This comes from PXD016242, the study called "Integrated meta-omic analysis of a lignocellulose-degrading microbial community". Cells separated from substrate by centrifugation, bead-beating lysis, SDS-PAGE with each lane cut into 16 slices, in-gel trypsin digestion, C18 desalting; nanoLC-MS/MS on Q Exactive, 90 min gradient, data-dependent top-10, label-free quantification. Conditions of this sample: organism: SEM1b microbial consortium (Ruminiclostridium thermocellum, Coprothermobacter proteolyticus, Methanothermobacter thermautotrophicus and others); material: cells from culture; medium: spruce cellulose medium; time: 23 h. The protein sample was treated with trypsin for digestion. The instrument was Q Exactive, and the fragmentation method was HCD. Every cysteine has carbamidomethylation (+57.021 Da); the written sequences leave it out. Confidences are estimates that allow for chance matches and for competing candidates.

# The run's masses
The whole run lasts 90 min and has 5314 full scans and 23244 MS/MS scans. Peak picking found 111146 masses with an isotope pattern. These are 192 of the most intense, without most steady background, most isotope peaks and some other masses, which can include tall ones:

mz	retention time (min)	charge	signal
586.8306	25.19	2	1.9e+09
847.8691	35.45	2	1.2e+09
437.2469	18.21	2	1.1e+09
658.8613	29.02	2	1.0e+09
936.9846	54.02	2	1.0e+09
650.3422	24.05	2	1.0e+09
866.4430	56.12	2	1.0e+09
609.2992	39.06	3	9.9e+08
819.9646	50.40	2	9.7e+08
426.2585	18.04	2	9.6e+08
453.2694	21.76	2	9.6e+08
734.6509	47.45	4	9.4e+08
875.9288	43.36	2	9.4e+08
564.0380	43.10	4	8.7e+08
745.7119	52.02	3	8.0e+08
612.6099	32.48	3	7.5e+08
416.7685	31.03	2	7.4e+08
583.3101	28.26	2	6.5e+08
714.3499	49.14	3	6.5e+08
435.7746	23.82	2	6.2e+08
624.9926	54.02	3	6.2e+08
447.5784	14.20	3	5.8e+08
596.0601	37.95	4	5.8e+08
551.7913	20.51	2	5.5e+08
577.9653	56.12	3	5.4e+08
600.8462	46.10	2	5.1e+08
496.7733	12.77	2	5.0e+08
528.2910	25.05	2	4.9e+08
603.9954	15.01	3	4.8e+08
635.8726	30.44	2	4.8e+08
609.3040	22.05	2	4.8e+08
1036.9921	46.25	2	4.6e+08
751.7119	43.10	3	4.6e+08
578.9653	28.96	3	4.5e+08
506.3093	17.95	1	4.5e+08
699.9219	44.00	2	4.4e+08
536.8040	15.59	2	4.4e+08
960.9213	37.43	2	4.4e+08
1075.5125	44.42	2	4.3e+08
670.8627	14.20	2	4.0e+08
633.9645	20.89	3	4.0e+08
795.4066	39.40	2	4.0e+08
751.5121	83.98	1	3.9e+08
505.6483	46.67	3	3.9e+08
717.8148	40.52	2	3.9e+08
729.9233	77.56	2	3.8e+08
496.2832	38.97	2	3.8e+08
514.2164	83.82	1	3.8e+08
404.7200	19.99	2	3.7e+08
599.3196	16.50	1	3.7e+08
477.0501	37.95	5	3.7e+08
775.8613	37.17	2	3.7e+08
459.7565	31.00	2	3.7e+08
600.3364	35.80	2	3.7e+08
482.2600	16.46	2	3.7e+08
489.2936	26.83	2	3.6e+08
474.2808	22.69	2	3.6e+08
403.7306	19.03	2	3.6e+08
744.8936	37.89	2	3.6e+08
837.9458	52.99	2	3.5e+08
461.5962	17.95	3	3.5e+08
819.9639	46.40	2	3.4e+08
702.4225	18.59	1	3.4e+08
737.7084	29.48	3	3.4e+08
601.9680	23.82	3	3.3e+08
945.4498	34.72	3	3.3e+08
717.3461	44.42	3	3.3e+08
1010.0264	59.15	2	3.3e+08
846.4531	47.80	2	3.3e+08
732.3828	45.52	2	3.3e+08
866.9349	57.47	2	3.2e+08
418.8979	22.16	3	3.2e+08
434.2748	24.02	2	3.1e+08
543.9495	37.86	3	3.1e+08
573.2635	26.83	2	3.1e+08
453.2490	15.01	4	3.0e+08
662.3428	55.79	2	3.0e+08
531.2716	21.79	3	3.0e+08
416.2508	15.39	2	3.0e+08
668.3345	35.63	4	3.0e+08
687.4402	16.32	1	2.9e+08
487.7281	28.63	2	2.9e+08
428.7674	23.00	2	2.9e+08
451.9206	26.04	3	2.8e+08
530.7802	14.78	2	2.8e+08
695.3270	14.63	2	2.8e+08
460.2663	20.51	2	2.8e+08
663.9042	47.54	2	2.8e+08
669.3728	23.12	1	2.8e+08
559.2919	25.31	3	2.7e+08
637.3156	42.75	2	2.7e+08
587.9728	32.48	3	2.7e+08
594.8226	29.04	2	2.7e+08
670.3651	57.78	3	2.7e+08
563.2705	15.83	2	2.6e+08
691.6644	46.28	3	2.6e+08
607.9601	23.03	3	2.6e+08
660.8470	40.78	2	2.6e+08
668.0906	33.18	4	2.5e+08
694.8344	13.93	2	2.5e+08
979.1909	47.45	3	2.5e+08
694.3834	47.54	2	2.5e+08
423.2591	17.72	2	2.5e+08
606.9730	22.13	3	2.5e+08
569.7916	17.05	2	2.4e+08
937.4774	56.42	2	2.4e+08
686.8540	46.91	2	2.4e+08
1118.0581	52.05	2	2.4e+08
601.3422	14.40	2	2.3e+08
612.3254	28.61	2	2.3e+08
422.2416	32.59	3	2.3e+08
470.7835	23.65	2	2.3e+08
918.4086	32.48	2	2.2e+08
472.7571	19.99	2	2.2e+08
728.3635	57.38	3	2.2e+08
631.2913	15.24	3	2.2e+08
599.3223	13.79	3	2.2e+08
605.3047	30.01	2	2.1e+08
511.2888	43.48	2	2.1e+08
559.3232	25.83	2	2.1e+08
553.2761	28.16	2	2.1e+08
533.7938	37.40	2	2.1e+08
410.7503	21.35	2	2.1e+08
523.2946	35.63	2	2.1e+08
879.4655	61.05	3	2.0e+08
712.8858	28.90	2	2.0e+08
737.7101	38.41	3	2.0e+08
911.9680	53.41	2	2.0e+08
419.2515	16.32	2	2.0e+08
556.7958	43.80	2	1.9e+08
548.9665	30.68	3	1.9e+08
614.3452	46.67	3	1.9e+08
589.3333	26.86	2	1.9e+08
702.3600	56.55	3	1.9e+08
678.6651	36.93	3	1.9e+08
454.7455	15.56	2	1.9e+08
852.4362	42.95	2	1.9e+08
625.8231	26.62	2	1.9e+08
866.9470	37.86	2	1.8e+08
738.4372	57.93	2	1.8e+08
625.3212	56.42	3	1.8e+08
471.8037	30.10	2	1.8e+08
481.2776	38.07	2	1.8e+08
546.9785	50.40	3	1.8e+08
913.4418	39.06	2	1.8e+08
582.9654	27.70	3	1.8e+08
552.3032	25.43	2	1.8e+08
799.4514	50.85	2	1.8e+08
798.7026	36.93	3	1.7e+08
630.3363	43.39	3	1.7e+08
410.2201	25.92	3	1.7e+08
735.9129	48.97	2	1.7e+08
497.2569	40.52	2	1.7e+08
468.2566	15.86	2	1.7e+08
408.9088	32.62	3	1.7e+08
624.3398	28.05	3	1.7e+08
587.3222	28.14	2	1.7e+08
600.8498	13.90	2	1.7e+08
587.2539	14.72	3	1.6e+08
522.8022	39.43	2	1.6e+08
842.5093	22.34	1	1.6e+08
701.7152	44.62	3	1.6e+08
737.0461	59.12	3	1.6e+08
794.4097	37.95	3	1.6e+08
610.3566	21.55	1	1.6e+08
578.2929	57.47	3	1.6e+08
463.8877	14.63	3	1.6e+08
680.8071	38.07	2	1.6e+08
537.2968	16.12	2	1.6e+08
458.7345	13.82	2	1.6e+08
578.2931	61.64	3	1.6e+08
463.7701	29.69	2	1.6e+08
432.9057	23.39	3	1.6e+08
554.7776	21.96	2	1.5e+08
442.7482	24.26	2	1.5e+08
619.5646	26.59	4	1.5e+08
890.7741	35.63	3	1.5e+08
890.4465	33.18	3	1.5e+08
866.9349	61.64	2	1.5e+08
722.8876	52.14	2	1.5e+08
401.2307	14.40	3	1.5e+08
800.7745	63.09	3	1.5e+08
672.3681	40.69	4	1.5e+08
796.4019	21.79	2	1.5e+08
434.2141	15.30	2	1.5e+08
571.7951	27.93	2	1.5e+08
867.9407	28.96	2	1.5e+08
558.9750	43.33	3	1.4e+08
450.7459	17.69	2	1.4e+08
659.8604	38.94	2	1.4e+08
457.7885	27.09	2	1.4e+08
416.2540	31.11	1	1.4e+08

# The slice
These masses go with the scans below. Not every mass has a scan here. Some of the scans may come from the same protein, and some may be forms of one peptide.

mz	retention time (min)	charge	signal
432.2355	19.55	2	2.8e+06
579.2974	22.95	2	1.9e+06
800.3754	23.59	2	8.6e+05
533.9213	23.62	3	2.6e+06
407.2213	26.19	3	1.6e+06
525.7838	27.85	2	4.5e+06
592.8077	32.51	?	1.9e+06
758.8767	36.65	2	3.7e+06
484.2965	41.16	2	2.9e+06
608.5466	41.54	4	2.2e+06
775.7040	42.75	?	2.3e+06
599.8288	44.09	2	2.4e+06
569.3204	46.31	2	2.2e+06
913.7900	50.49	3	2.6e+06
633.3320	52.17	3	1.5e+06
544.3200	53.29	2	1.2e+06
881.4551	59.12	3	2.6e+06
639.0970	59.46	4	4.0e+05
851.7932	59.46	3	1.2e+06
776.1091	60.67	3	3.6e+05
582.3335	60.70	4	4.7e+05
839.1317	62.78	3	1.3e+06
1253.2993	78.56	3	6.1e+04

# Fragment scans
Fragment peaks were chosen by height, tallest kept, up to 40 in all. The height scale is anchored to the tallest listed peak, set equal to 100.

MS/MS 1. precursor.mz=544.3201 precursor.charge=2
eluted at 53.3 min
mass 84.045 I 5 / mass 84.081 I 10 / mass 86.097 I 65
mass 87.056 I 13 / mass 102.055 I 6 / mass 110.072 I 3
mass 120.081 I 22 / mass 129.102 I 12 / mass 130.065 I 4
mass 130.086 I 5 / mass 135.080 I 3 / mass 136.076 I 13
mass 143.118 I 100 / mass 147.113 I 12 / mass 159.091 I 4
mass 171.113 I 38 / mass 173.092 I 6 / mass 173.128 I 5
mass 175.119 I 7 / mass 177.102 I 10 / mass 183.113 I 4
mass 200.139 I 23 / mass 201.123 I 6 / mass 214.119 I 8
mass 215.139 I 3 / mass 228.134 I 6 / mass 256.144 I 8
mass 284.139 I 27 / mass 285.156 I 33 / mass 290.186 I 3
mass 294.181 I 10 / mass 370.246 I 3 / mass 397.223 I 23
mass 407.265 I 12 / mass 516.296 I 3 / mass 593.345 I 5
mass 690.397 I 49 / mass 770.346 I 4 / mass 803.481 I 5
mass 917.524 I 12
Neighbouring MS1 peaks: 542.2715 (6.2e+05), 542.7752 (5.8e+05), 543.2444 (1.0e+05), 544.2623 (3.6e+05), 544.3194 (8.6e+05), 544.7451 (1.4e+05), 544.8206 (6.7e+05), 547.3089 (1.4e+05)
Candidate: AVNIPWLFK
Chance of being right: 99%
Other contenders: none in contention
From: Uncharacterized protein (COPRO5265_1126, B5Y9I7, Coprothermobacter proteolyticus)
Fragment matches: {"143.118": "a2", "86.097": "imm(L/I)", "690.397": "y5", "171.113": "b2", "285.156": "b3", "284.139": "internal PW", "200.139": "internal NI-CO", "397.223": "internal IPW", "120.081": "imm(F)", "87.056": "imm(N)", "917.524": "y7", "129.102": "y1-H2O", "407.265": "y3", "147.113": "y1", "84.081": "imm(K-NH3)", "294.181": "y2", "214.119": "internal VN", "256.144": "internal PW-CO", "228.134": "internal NI", "130.086": "y1-NH3", "593.345": "y4", "803.481": "y6", "159.091": "imm(W)"}

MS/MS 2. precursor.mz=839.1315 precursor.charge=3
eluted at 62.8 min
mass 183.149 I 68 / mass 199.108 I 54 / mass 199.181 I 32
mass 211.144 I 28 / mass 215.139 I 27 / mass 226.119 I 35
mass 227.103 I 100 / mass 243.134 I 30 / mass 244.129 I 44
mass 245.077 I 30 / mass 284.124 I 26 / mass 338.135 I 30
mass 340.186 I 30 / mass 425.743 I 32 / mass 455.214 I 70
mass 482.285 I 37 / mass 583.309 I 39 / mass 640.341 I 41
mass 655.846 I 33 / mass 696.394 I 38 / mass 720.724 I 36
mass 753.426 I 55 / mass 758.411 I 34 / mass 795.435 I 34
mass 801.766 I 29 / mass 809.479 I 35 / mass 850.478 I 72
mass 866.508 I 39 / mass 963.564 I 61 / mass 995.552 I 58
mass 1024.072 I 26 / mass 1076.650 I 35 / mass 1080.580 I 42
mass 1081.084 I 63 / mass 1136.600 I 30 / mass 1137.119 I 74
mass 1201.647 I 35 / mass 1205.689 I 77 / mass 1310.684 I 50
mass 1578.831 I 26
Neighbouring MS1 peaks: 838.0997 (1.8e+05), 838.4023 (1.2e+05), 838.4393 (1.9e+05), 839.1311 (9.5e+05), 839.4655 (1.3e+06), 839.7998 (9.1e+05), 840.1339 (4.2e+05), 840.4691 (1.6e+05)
Candidate: no peptide assigned

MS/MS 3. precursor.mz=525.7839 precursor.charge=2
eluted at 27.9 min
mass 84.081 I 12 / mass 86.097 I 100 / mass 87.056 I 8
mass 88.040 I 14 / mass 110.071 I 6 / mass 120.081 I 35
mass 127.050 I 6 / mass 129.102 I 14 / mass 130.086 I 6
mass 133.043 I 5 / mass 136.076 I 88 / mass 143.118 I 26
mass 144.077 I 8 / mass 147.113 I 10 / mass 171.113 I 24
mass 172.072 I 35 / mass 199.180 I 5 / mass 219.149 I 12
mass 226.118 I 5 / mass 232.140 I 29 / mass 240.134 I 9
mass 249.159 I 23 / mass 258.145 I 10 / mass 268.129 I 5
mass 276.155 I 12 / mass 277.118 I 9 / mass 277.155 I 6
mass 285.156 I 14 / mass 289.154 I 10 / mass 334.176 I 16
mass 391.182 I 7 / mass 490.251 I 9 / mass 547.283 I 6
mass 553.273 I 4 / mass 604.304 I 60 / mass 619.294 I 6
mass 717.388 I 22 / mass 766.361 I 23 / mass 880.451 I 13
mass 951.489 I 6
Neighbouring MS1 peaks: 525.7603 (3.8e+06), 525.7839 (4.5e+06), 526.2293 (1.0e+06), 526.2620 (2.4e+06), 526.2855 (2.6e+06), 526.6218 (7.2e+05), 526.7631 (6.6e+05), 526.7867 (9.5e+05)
Candidate: VAYIGSLDGR
Chance of being right: 99%
Other contenders: none in contention
From: Serine/threonine protein kinase (DNK57_03825, A0A842YM29, Methanothermobacter thermautotrophicus)
Fragment matches: {"86.097": "imm(L/I)", "136.076": "imm(Y)", "604.304": "y6", "232.140": "y2", "143.118": "a2", "171.113": "b2", "249.159": "internal YI-CO", "717.388": "y7", "334.176": "b3", "88.040": "imm(D)", "880.451": "y8", "258.145": "internal IGS", "240.134": "internal IGS-H2O", "547.283": "y5", "951.489": "y9", "277.155": "internal YI"}
Looks chimeric with: NGIFEVDEK, charge 2, m/z 525.76; its peaks: y1 147.113, b2 172.072, y2 276.155, b3 285.156, y3 391.182, y4 490.251, y5 619.294, y6 766.361

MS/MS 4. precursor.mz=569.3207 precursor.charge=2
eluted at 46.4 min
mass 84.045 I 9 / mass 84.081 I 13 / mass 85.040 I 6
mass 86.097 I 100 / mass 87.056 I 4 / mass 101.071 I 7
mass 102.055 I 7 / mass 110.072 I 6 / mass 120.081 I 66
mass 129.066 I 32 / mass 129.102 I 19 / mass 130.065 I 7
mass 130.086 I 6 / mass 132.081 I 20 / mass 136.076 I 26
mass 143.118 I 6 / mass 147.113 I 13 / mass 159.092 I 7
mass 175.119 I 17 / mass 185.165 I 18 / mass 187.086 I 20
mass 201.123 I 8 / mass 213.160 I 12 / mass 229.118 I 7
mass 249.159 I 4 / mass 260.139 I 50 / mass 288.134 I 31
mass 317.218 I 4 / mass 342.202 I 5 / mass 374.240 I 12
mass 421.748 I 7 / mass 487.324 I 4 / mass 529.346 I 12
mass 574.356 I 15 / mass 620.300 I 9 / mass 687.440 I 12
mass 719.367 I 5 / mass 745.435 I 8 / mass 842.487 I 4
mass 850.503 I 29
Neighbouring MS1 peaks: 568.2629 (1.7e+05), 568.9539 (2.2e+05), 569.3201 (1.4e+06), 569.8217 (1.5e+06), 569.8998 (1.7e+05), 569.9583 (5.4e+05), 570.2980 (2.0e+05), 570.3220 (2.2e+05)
Candidate: TWYLSIGGIK
Chance of being right: 99%
Other contenders: none in contention
From: Serine/threonine protein kinase (DNK57_03825, A0A842YM29, Methanothermobacter thermautotrophicus)
Fragment matches: {"86.097": "imm(L/I)", "260.139": "a2", "288.134": "b2", "850.503": "y8", "136.076": "imm(Y)", "129.102": "y1-H2O", "574.356": "y6", "147.113": "y1", "84.081": "imm(K-NH3)", "687.440": "y7", "374.240": "y4", "201.123": "internal LS", "159.092": "imm(W)", "130.086": "y1-NH3", "317.218": "y3", "487.324": "y5"}

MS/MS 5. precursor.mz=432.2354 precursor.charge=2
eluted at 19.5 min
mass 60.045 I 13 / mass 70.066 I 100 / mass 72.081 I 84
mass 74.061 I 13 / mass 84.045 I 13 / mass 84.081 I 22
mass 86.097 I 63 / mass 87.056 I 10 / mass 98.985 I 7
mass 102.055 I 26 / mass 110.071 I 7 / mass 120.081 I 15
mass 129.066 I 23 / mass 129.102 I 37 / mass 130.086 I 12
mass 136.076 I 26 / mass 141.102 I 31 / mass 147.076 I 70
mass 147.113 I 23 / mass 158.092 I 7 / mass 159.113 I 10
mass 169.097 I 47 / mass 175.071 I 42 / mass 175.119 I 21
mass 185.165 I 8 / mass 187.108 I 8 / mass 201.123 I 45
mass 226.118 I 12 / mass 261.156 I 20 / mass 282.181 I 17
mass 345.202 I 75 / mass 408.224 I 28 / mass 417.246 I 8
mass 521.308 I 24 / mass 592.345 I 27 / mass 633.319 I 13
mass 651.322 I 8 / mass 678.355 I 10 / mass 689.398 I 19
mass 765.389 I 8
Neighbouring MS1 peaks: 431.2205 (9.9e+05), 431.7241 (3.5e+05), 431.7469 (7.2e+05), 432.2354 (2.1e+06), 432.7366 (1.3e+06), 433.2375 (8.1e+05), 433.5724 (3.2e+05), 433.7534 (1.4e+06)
Candidate: SSPALFNK
Chance of being right: 50%
Other contenders: SSPAIFNK - 50%
These differ only by I and L, which have the same mass.
From: Serine/threonine protein kinase (DNK57_03825, A0A842YM29, Methanothermobacter thermautotrophicus)
Fragment matches for the first candidate: {"70.066": "imm(P)", "345.202": "y6++", "147.076": "a2", "86.097": "imm(L/I)", "169.097": "internal PA", "175.071": "b2", "129.102": "y1-H2O", "141.102": "internal PA-CO", "408.224": "y3", "592.345": "y5", "521.308": "y4", "147.113": "y1", "84.081": "imm(K-NH3)", "261.156": "y2", "689.398": "y6", "282.181": "internal PAL", "120.081": "imm(F)", "60.045": "a1", "130.086": "y1-NH3", "87.056": "imm(N)"}

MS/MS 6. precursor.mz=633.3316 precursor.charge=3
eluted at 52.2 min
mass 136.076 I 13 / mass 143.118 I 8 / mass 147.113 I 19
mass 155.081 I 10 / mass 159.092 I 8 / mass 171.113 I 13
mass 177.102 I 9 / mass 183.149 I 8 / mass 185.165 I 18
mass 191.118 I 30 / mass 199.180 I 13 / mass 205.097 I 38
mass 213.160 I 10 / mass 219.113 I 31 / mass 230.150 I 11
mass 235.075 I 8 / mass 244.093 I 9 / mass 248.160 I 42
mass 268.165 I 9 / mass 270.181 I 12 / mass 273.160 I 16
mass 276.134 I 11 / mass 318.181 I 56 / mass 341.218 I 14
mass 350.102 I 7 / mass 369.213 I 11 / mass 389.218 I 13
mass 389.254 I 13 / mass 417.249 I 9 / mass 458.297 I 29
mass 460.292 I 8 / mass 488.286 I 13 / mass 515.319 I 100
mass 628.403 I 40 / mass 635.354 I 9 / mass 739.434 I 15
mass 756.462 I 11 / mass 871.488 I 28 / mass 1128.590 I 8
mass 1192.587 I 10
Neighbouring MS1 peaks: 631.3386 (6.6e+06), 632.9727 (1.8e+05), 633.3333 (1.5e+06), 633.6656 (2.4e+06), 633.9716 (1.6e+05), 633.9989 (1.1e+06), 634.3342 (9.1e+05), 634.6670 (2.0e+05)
Candidate: FGLVAFASSM(+15.99)DQIGPLTK
Chance of being right: 99%
Other contenders: none in contention
From: Glutamyl-tRNA(Gln) amidotransferase subunit A (gatA, A3DE85, Acetivibrio thermocellus)
Fragment matches: {"515.319": "y5", "318.181": "b3", "248.160": "y2", "628.403": "y6", "205.097": "b2", "219.113": "internal AF", "191.118": "internal AF-CO", "458.297": "y4", "871.488": "y8", "147.113": "y1", "185.165": "internal LV-CO", "739.434": "y7-NH3", "341.218": "internal GLVA", "389.218": "internal VAFA", "389.254": "a4", "488.286": "b5", "171.113": "internal GL", "270.181": "internal GLV", "369.213": "internal GPLT", "756.462": "y7", "230.150": "y2-H2O", "1192.587": "y11", "213.160": "internal LV", "155.081": "internal GP", "244.093": "internal DQ", "635.354": "b6", "268.165": "internal IGP", "177.102": "a2", "417.249": "b4", "460.292": "a5", "1128.590": "y11-CH4SO", "143.118": "internal GL-CO", "235.075": "internal SM(+15.99)", "350.102": "internal SM(+15.99)D"}

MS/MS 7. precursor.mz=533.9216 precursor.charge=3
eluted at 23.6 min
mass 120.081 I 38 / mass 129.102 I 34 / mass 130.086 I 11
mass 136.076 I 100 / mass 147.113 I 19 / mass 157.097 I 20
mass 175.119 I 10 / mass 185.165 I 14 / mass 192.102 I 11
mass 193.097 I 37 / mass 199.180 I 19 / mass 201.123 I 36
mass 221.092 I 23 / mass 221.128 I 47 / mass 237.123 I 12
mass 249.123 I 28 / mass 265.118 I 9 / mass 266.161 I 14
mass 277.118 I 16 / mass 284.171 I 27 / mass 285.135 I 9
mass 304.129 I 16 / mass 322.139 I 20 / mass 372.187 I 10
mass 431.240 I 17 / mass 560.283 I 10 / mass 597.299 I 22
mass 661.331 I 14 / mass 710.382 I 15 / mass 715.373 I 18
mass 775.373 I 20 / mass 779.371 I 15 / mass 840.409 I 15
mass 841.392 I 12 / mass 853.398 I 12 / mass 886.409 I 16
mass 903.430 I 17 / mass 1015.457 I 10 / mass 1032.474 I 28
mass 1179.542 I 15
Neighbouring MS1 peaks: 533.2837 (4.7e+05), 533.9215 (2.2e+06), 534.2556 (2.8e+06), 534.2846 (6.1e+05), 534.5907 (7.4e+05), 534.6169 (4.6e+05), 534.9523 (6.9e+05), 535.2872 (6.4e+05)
Candidate: VGYTFEQNTEFHK
Chance of being right: 99%
Other contenders: none in contention
From: Glutamyl-tRNA(Gln) amidotransferase subunit A (gatA, A3DE85, Acetivibrio thermocellus)
Fragment matches: {"136.076": "imm(Y)", "221.128": "internal TF-CO", "120.081": "imm(F)", "193.097": "internal GY-CO", "129.102": "a2", "249.123": "internal TF", "1032.474": "y8", "284.171": "y2", "221.092": "internal GY", "775.373": "y6", "157.097": "b2", "322.139": "internal GYT", "147.113": "y1", "431.240": "y3", "903.430": "y7", "886.409": "y7-NH3", "277.118": "internal FE", "304.129": "internal GYT-H2O", "1179.542": "y9", "266.161": "y2-H2O", "661.331": "y5", "237.123": "internal YT-CO", "130.086": "y1-NH3", "560.283": "y4", "265.118": "internal YT", "285.135": "internal FH"}

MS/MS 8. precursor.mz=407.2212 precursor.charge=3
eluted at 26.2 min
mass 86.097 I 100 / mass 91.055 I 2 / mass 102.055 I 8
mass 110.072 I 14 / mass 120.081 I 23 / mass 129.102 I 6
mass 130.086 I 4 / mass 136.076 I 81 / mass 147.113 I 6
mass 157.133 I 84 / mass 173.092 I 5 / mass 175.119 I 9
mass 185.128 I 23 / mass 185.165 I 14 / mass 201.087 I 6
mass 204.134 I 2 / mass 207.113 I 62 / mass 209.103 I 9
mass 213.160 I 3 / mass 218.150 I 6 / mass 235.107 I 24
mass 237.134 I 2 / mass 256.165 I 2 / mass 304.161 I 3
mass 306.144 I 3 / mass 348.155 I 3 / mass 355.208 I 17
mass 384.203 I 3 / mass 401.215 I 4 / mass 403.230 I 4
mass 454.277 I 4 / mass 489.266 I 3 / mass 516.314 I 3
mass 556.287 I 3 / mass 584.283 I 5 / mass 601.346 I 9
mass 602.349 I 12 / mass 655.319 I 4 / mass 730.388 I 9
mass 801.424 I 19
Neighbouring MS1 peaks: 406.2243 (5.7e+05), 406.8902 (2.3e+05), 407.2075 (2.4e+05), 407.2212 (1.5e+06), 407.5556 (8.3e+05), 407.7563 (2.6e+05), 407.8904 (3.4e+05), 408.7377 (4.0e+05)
Candidate: AIAYAEFVHAK
Chance of being right: 99%
Other contenders: none in contention
From: Chain A, Rubrerythrin From Pyrococcus Furiosus (COPRO5265_0476, B5Y7T8, Coprothermobacter proteolyticus)
Fragment matches: {"86.097": "imm(L/I)", "157.133": "a2", "136.076": "imm(Y)", "207.113": "internal AY-CO", "235.107": "internal AY", "185.128": "b2", "120.081": "imm(F)", "801.424": "y7", "355.208": "y3", "110.072": "imm(H)", "730.388": "y6", "209.103": "internal HA", "601.346": "y5", "102.055": "imm(E)", "129.102": "y1-H2O", "218.150": "y2", "201.087": "internal AE", "147.113": "y1", "173.092": "internal AE-CO", "454.277": "y4", "130.086": "y1-NH3", "401.215": "y7++", "348.155": "internal AEF", "306.144": "internal AYA", "384.203": "internal FVH", "256.165": "b3", "237.134": "internal VH"}

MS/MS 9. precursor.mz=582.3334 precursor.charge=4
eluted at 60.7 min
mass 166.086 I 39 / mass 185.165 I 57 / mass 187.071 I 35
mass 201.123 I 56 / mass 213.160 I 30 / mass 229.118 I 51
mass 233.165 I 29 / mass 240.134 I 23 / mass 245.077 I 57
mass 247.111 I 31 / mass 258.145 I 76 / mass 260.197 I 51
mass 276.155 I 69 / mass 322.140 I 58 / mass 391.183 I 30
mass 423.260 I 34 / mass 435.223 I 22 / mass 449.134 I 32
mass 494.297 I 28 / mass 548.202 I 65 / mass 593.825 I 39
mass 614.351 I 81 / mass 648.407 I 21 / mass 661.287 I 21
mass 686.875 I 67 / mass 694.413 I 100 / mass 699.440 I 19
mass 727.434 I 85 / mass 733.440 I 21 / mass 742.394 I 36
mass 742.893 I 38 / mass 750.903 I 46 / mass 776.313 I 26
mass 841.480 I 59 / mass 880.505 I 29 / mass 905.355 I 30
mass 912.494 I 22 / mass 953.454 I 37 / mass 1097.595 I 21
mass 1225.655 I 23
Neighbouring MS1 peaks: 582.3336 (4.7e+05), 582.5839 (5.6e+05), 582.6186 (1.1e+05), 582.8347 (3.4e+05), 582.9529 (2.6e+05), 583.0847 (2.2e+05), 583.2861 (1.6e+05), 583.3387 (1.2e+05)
Candidate: KVSAVELVQSVLDRINAIDEK
Chance of being right: 90%
Other contenders: none in contention
From: Glutamyl-tRNA(Gln) amidotransferase subunit A (gatA, A3DE85, Acetivibrio thermocellus)
Fragment matches: {"727.434": "b7", "614.351": "b6", "258.145": "y2-H2O", "276.155": "y2", "686.875": "y12++", "750.903": "y13++", "593.825": "y10++", "742.893": "y13-NH3++ isotope", "742.394": "y13-NH3++", "391.183": "y3", "912.494": "y16-H2O++", "699.440": "a7"}

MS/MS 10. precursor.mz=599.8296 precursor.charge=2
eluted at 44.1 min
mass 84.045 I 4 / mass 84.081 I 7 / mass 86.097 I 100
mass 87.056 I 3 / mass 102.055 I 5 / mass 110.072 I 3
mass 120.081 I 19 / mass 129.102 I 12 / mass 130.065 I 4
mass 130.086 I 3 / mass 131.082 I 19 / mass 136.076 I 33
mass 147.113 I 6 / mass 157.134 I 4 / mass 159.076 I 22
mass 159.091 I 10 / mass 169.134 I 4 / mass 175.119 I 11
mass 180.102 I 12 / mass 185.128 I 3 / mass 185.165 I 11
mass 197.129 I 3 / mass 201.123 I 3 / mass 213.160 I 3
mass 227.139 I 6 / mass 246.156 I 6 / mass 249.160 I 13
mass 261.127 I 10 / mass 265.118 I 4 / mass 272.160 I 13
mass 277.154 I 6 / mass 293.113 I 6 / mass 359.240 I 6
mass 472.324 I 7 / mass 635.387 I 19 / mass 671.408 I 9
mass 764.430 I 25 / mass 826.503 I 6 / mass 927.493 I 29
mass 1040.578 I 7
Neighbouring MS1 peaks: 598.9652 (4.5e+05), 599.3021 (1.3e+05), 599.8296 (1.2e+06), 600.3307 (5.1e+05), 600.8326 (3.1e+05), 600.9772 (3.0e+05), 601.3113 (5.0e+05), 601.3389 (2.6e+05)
Candidate: SALYEYLIAR
Chance of being right: 99%
Other contenders: none in contention
From: Glutamate--tRNA ligase (gltX, L7VU96, Thermoclostridium stercorarium)
Fragment matches: {"86.097": "imm(L/I)", "136.076": "imm(Y)", "927.493": "y7", "764.430": "y6", "159.076": "b2", "131.082": "a2", "635.387": "y5", "272.160": "b3", "249.160": "internal LY-CO", "175.119": "y1", "1040.578": "y8", "472.324": "y4", "293.113": "internal YE", "246.156": "y2", "277.154": "internal LY", "359.240": "y3", "102.055": "imm(E)", "84.045": "imm(E-H2O)", "157.134": "internal AL-CO", "265.118": "internal YE-CO", "185.128": "internal AL"}

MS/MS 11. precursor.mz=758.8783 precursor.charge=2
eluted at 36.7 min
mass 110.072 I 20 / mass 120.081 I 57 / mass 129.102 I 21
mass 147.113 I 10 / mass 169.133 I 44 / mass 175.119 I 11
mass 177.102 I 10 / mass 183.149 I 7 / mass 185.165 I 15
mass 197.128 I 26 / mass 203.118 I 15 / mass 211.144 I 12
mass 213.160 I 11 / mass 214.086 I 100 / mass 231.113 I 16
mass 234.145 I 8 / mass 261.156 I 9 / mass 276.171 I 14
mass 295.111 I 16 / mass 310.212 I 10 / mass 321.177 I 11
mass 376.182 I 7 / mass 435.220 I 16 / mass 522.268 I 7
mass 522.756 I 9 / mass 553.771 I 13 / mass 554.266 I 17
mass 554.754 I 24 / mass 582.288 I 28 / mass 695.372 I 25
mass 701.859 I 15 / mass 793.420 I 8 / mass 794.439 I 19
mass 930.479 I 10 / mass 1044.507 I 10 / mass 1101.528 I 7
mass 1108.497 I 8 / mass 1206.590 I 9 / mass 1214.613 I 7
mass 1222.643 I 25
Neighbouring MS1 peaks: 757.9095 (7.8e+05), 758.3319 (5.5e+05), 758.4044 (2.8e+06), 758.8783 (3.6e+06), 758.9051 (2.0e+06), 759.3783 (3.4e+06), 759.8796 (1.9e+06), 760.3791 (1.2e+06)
Candidate: unknown

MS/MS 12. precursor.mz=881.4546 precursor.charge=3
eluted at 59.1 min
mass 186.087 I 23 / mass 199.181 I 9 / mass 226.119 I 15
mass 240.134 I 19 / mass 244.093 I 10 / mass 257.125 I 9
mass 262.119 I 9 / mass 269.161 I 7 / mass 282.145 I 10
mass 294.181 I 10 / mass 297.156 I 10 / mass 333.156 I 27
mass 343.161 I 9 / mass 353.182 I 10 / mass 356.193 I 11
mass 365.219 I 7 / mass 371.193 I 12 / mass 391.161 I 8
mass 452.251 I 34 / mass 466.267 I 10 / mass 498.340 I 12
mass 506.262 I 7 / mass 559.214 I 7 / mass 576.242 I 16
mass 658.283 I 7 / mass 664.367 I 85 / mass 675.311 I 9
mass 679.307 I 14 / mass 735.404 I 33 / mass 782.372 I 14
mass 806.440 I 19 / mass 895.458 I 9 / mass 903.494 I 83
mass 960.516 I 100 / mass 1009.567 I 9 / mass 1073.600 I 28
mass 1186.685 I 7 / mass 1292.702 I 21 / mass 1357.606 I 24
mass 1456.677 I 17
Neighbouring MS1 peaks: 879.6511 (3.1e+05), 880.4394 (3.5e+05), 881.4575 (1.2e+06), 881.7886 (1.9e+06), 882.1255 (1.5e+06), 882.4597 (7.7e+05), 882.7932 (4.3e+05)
Candidate: NAFNEVFEKYDVLLGPAAPTTAFK
Chance of being right: 99%
Other contenders: none in contention
From: Glutamyl-tRNA(Gln) amidotransferase subunit A (gatA, A3DE85, Acetivibrio thermocellus)
Fragment matches: {"960.516": "y10", "664.367": "y6", "903.494": "y9", "452.251": "y9++", "735.404": "y7", "1073.600": "y11", "333.156": "b3", "1357.606": "b11", "186.087": "b2", "806.440": "y8", "240.134": "internal PAA", "1456.677": "b12", "576.242": "b5", "226.119": "internal GPA", "679.307": "b11++", "371.193": "internal APTT", "244.093": "internal NE", "466.267": "y4", "297.156": "internal GPAA", "294.181": "y2", "675.311": "b6", "343.161": "internal NEV", "262.119": "internal FN", "391.161": "internal FNE", "559.214": "b5-NH3", "365.219": "y3", "658.283": "b6-NH3", "506.262": "internal KYDV", "1186.685": "y12"}

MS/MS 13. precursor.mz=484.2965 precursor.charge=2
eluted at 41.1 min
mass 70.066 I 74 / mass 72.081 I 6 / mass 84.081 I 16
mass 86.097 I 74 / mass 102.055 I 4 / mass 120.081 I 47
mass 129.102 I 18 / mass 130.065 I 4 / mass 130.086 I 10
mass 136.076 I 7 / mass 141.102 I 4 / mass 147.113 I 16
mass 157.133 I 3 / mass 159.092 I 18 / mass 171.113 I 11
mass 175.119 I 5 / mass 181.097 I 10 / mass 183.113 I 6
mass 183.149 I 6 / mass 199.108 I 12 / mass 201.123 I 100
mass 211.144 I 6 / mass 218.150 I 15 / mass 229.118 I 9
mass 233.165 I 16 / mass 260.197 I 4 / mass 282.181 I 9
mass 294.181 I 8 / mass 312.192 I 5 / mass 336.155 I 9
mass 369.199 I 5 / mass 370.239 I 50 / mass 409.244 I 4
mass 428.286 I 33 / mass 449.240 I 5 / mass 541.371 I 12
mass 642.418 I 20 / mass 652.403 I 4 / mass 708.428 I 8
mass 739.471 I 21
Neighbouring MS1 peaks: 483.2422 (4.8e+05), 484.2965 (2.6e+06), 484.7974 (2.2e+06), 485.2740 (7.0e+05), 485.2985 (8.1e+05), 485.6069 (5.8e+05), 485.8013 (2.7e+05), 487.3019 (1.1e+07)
Candidate: DLPTLPIAK
Chance of being right: 99%
Other contenders: none in contention
From: Glutamate--tRNA ligase (gltX, L7VU96, Thermoclostridium stercorarium)
Fragment matches: {"201.123": "a2", "70.066": "imm(P)", "86.097": "imm(L/I)", "370.239": "y7++", "428.286": "y4", "739.471": "y7", "642.418": "y6", "129.102": "y1-H2O", "147.113": "y1", "84.081": "imm(K-NH3)", "218.150": "y2", "541.371": "y5", "199.108": "internal PT", "171.113": "internal PT-CO", "181.097": "internal PT-H2O", "130.086": "y1-NH3", "229.118": "b2", "282.181": "internal PIA", "294.181": "internal LPT-H2O", "211.144": "internal LP", "183.149": "internal LP-CO", "312.192": "internal LPT", "409.244": "internal PTLP"}

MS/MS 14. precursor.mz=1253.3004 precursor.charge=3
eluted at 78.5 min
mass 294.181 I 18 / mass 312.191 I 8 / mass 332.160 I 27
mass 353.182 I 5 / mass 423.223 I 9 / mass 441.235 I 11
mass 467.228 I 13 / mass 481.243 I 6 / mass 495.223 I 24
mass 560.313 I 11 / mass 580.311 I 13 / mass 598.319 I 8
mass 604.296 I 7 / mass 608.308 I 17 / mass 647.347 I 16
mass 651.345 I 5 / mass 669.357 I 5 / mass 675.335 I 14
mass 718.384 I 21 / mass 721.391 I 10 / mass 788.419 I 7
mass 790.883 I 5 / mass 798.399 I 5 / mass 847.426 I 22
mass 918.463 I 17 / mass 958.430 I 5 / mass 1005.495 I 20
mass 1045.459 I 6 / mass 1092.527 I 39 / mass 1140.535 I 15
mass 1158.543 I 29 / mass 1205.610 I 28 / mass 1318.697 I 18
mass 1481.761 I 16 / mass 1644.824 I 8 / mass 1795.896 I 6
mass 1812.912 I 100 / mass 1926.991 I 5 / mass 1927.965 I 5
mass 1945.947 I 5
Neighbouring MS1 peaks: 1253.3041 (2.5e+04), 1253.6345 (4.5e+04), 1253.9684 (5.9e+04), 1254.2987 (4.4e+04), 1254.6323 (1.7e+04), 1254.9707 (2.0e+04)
Candidate: ELGAQVAECSLPLTEYAIPAYYIISSAEASSNLAR
Chance of being right: 99%
Other contenders: none in contention
From: Glutamyl-tRNA(Gln) amidotransferase subunit A (gatA, A3DE85, Acetivibrio thermocellus)
Fragment matches: {"1812.912": "y17", "1092.527": "y11", "1158.543": "b11", "1205.610": "y12", "332.160": "internal PAY", "495.223": "internal PAYY", "847.426": "y8", "718.384": "y7", "1005.495": "y10", "294.181": "internal PLT-H2O", "1318.697": "y13", "608.308": "internal PAYYI", "918.463": "y9", "647.347": "y6", "1481.761": "y14", "1140.535": "b11-H2O", "675.335": "internal PLTEYA", "580.311": "b6-H2O", "441.235": "internal PLTE", "560.313": "y5", "721.391": "internal PAYYII", "1644.824": "y15", "312.191": "internal PLT", "598.319": "b6", "604.296": "internal PLTEY", "1795.896": "y17-NH3", "1045.459": "b10", "481.243": "b5-H2O", "669.357": "b7", "958.430": "b9", "798.399": "b8", "651.345": "b7-H2O", "353.182": "b4-H2O", "1945.947": "b18"}

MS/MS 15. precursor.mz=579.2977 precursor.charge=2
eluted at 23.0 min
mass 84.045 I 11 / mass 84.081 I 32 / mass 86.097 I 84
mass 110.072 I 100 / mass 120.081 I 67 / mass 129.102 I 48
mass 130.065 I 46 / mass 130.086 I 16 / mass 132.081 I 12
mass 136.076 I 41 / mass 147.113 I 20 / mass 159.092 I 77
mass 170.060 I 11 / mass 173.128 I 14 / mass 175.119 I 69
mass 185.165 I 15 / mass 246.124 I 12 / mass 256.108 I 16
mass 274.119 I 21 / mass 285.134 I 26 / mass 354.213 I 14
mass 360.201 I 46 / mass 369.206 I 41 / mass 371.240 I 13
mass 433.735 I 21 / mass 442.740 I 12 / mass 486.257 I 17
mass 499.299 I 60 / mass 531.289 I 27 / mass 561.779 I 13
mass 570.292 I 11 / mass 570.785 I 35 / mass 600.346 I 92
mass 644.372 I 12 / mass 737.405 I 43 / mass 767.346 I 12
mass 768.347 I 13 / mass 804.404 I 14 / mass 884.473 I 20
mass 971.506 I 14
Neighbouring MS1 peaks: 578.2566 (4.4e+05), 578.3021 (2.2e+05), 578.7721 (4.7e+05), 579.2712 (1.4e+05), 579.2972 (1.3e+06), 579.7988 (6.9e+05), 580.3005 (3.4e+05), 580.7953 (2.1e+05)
Candidate: WSFHTGAPVR
Chance of being right: 99%
Other contenders: none in contention
From: Serine/threonine protein kinase (DNK57_03825, A0A842YM29, Methanothermobacter thermautotrophicus)
Fragment matches: {"110.072": "imm(H)", "600.346": "y6", "159.092": "imm(W)", "175.119": "y1", "120.081": "imm(F)", "499.299": "y5", "360.201": "y7-H2O++", "737.405": "y7", "369.206": "y7++", "570.785": "prec-NH3++", "285.134": "internal FH", "433.735": "y8-H2O++", "274.119": "b2", "884.473": "y8", "486.257": "y9++", "256.108": "b2-H2O", "971.506": "y9", "354.213": "y3-NH3", "371.240": "y3", "442.740": "y8++", "246.124": "a2", "570.292": "prec-H2O++"}

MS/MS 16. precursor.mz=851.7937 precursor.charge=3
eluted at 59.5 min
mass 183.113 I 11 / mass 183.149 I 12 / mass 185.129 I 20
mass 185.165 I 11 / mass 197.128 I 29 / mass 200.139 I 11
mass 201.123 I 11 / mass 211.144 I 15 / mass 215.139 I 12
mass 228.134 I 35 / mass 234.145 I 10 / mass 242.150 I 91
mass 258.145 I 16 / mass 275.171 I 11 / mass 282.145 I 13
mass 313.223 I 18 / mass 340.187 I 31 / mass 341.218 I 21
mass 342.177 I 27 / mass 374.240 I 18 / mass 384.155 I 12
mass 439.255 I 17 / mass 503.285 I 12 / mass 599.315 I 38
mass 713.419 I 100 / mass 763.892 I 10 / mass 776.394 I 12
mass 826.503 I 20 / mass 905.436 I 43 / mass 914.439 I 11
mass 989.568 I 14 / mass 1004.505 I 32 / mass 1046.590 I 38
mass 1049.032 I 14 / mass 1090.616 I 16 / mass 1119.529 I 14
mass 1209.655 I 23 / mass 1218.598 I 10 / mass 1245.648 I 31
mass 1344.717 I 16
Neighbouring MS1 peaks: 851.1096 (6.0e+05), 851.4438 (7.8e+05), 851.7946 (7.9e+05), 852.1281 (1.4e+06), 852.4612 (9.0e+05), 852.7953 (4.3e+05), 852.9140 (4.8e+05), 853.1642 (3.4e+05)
Candidate: GALVPVLHEAQ(+0.98)EVYGYLPLEVQK
Chance of being right: 85%
Other contenders: none in contention
From: NADH-quinone oxidoreductase, E subunit (Cthe_0338, A3DC97, Acetivibrio thermocellus)
Fragment matches: {"713.419": "y6", "242.150": "b3", "1046.590": "y9", "228.134": "internal VQ", "1245.648": "b12", "340.187": "internal PLE", "197.128": "internal VP", "1209.655": "y10", "341.218": "b4", "826.503": "y7", "185.129": "internal AL", "313.223": "a4", "374.240": "y3", "439.255": "internal PLEV", "258.145": "y2-NH3", "1344.717": "b13", "211.144": "internal LP", "989.568": "y8", "384.155": "internal YGY", "183.149": "internal LP-CO", "503.285": "y4", "275.171": "y2", "200.139": "internal VQ-CO"}

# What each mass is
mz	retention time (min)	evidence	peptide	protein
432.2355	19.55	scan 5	SSPALFNK (I or L uncertain)	Serine/threonine protein kinase (A0A842YM29)
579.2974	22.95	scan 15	WSFHTGAPVR	Serine/threonine protein kinase (A0A842YM29)
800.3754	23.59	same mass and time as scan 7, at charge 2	VGYTFEQNTEFHK	gatA
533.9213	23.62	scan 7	VGYTFEQNTEFHK	gatA
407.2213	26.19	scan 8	AIAYAEFVHAK	Chain A, Rubrerythrin From Pyrococcus Furiosus (B5Y7T8)
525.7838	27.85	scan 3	VAYIGSLDGR	Serine/threonine protein kinase (A0A842YM29)
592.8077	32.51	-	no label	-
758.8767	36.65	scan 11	no label	-
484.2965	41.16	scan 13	DLPTLPIAK	gltX
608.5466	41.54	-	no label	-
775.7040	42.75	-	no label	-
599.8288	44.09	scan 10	SALYEYLIAR	gltX
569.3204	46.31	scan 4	TWYLSIGGIK	Serine/threonine protein kinase (A0A842YM29)
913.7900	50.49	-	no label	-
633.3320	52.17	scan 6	FGLVAFASSM(+15.99)DQIGPLTK	gatA
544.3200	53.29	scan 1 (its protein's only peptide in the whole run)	AVNIPWLFK	Uncharacterized protein (B5Y9I7) (rests on one peptide)
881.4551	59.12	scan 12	NAFNEVFEKYDVLLGPAAPTTAFK	gatA
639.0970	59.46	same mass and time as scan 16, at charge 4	GALVPVLHEAQ(+0.98)EVYGYLPLEVQK	NADH-quinone oxidoreductase, E subunit (A3DC97)
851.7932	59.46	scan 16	GALVPVLHEAQ(+0.98)EVYGYLPLEVQK	NADH-quinone oxidoreductase, E subunit (A3DC97)
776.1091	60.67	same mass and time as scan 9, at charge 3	KVSAVELVQSVLDRINAIDEK	gatA
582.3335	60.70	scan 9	KVSAVELVQSVLDRINAIDEK	gatA
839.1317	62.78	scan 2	no label	-
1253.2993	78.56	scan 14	ELGAQVAECSLPLTEYAIPAYYIISSAEASSNLAR	gatA

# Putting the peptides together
- Scans 3, 4, 5 and 15: 4 peptides of Serine/threonine protein kinase (DNK57_03825, A0A842YM29, Methanothermobacter thermautotrophicus). These scans cover residues 52-79 and 294-303 of its 407 residues.
- Scans 6, 7, 9, 12 and 14: 5 peptides of Glutamyl-tRNA(Gln) amidotransferase subunit A (gatA, A3DE85, Acetivibrio thermocellus). These scans cover residues 19-39, 201-218, 289-323, 387-410 and 469-481 of its 486 residues.
- Scans 10 and 13: 2 peptides of Glutamate--tRNA ligase (gltX, L7VU96, Thermoclostridium stercorarium). These scans cover residues 31-40 and 357-365 of its 492 residues.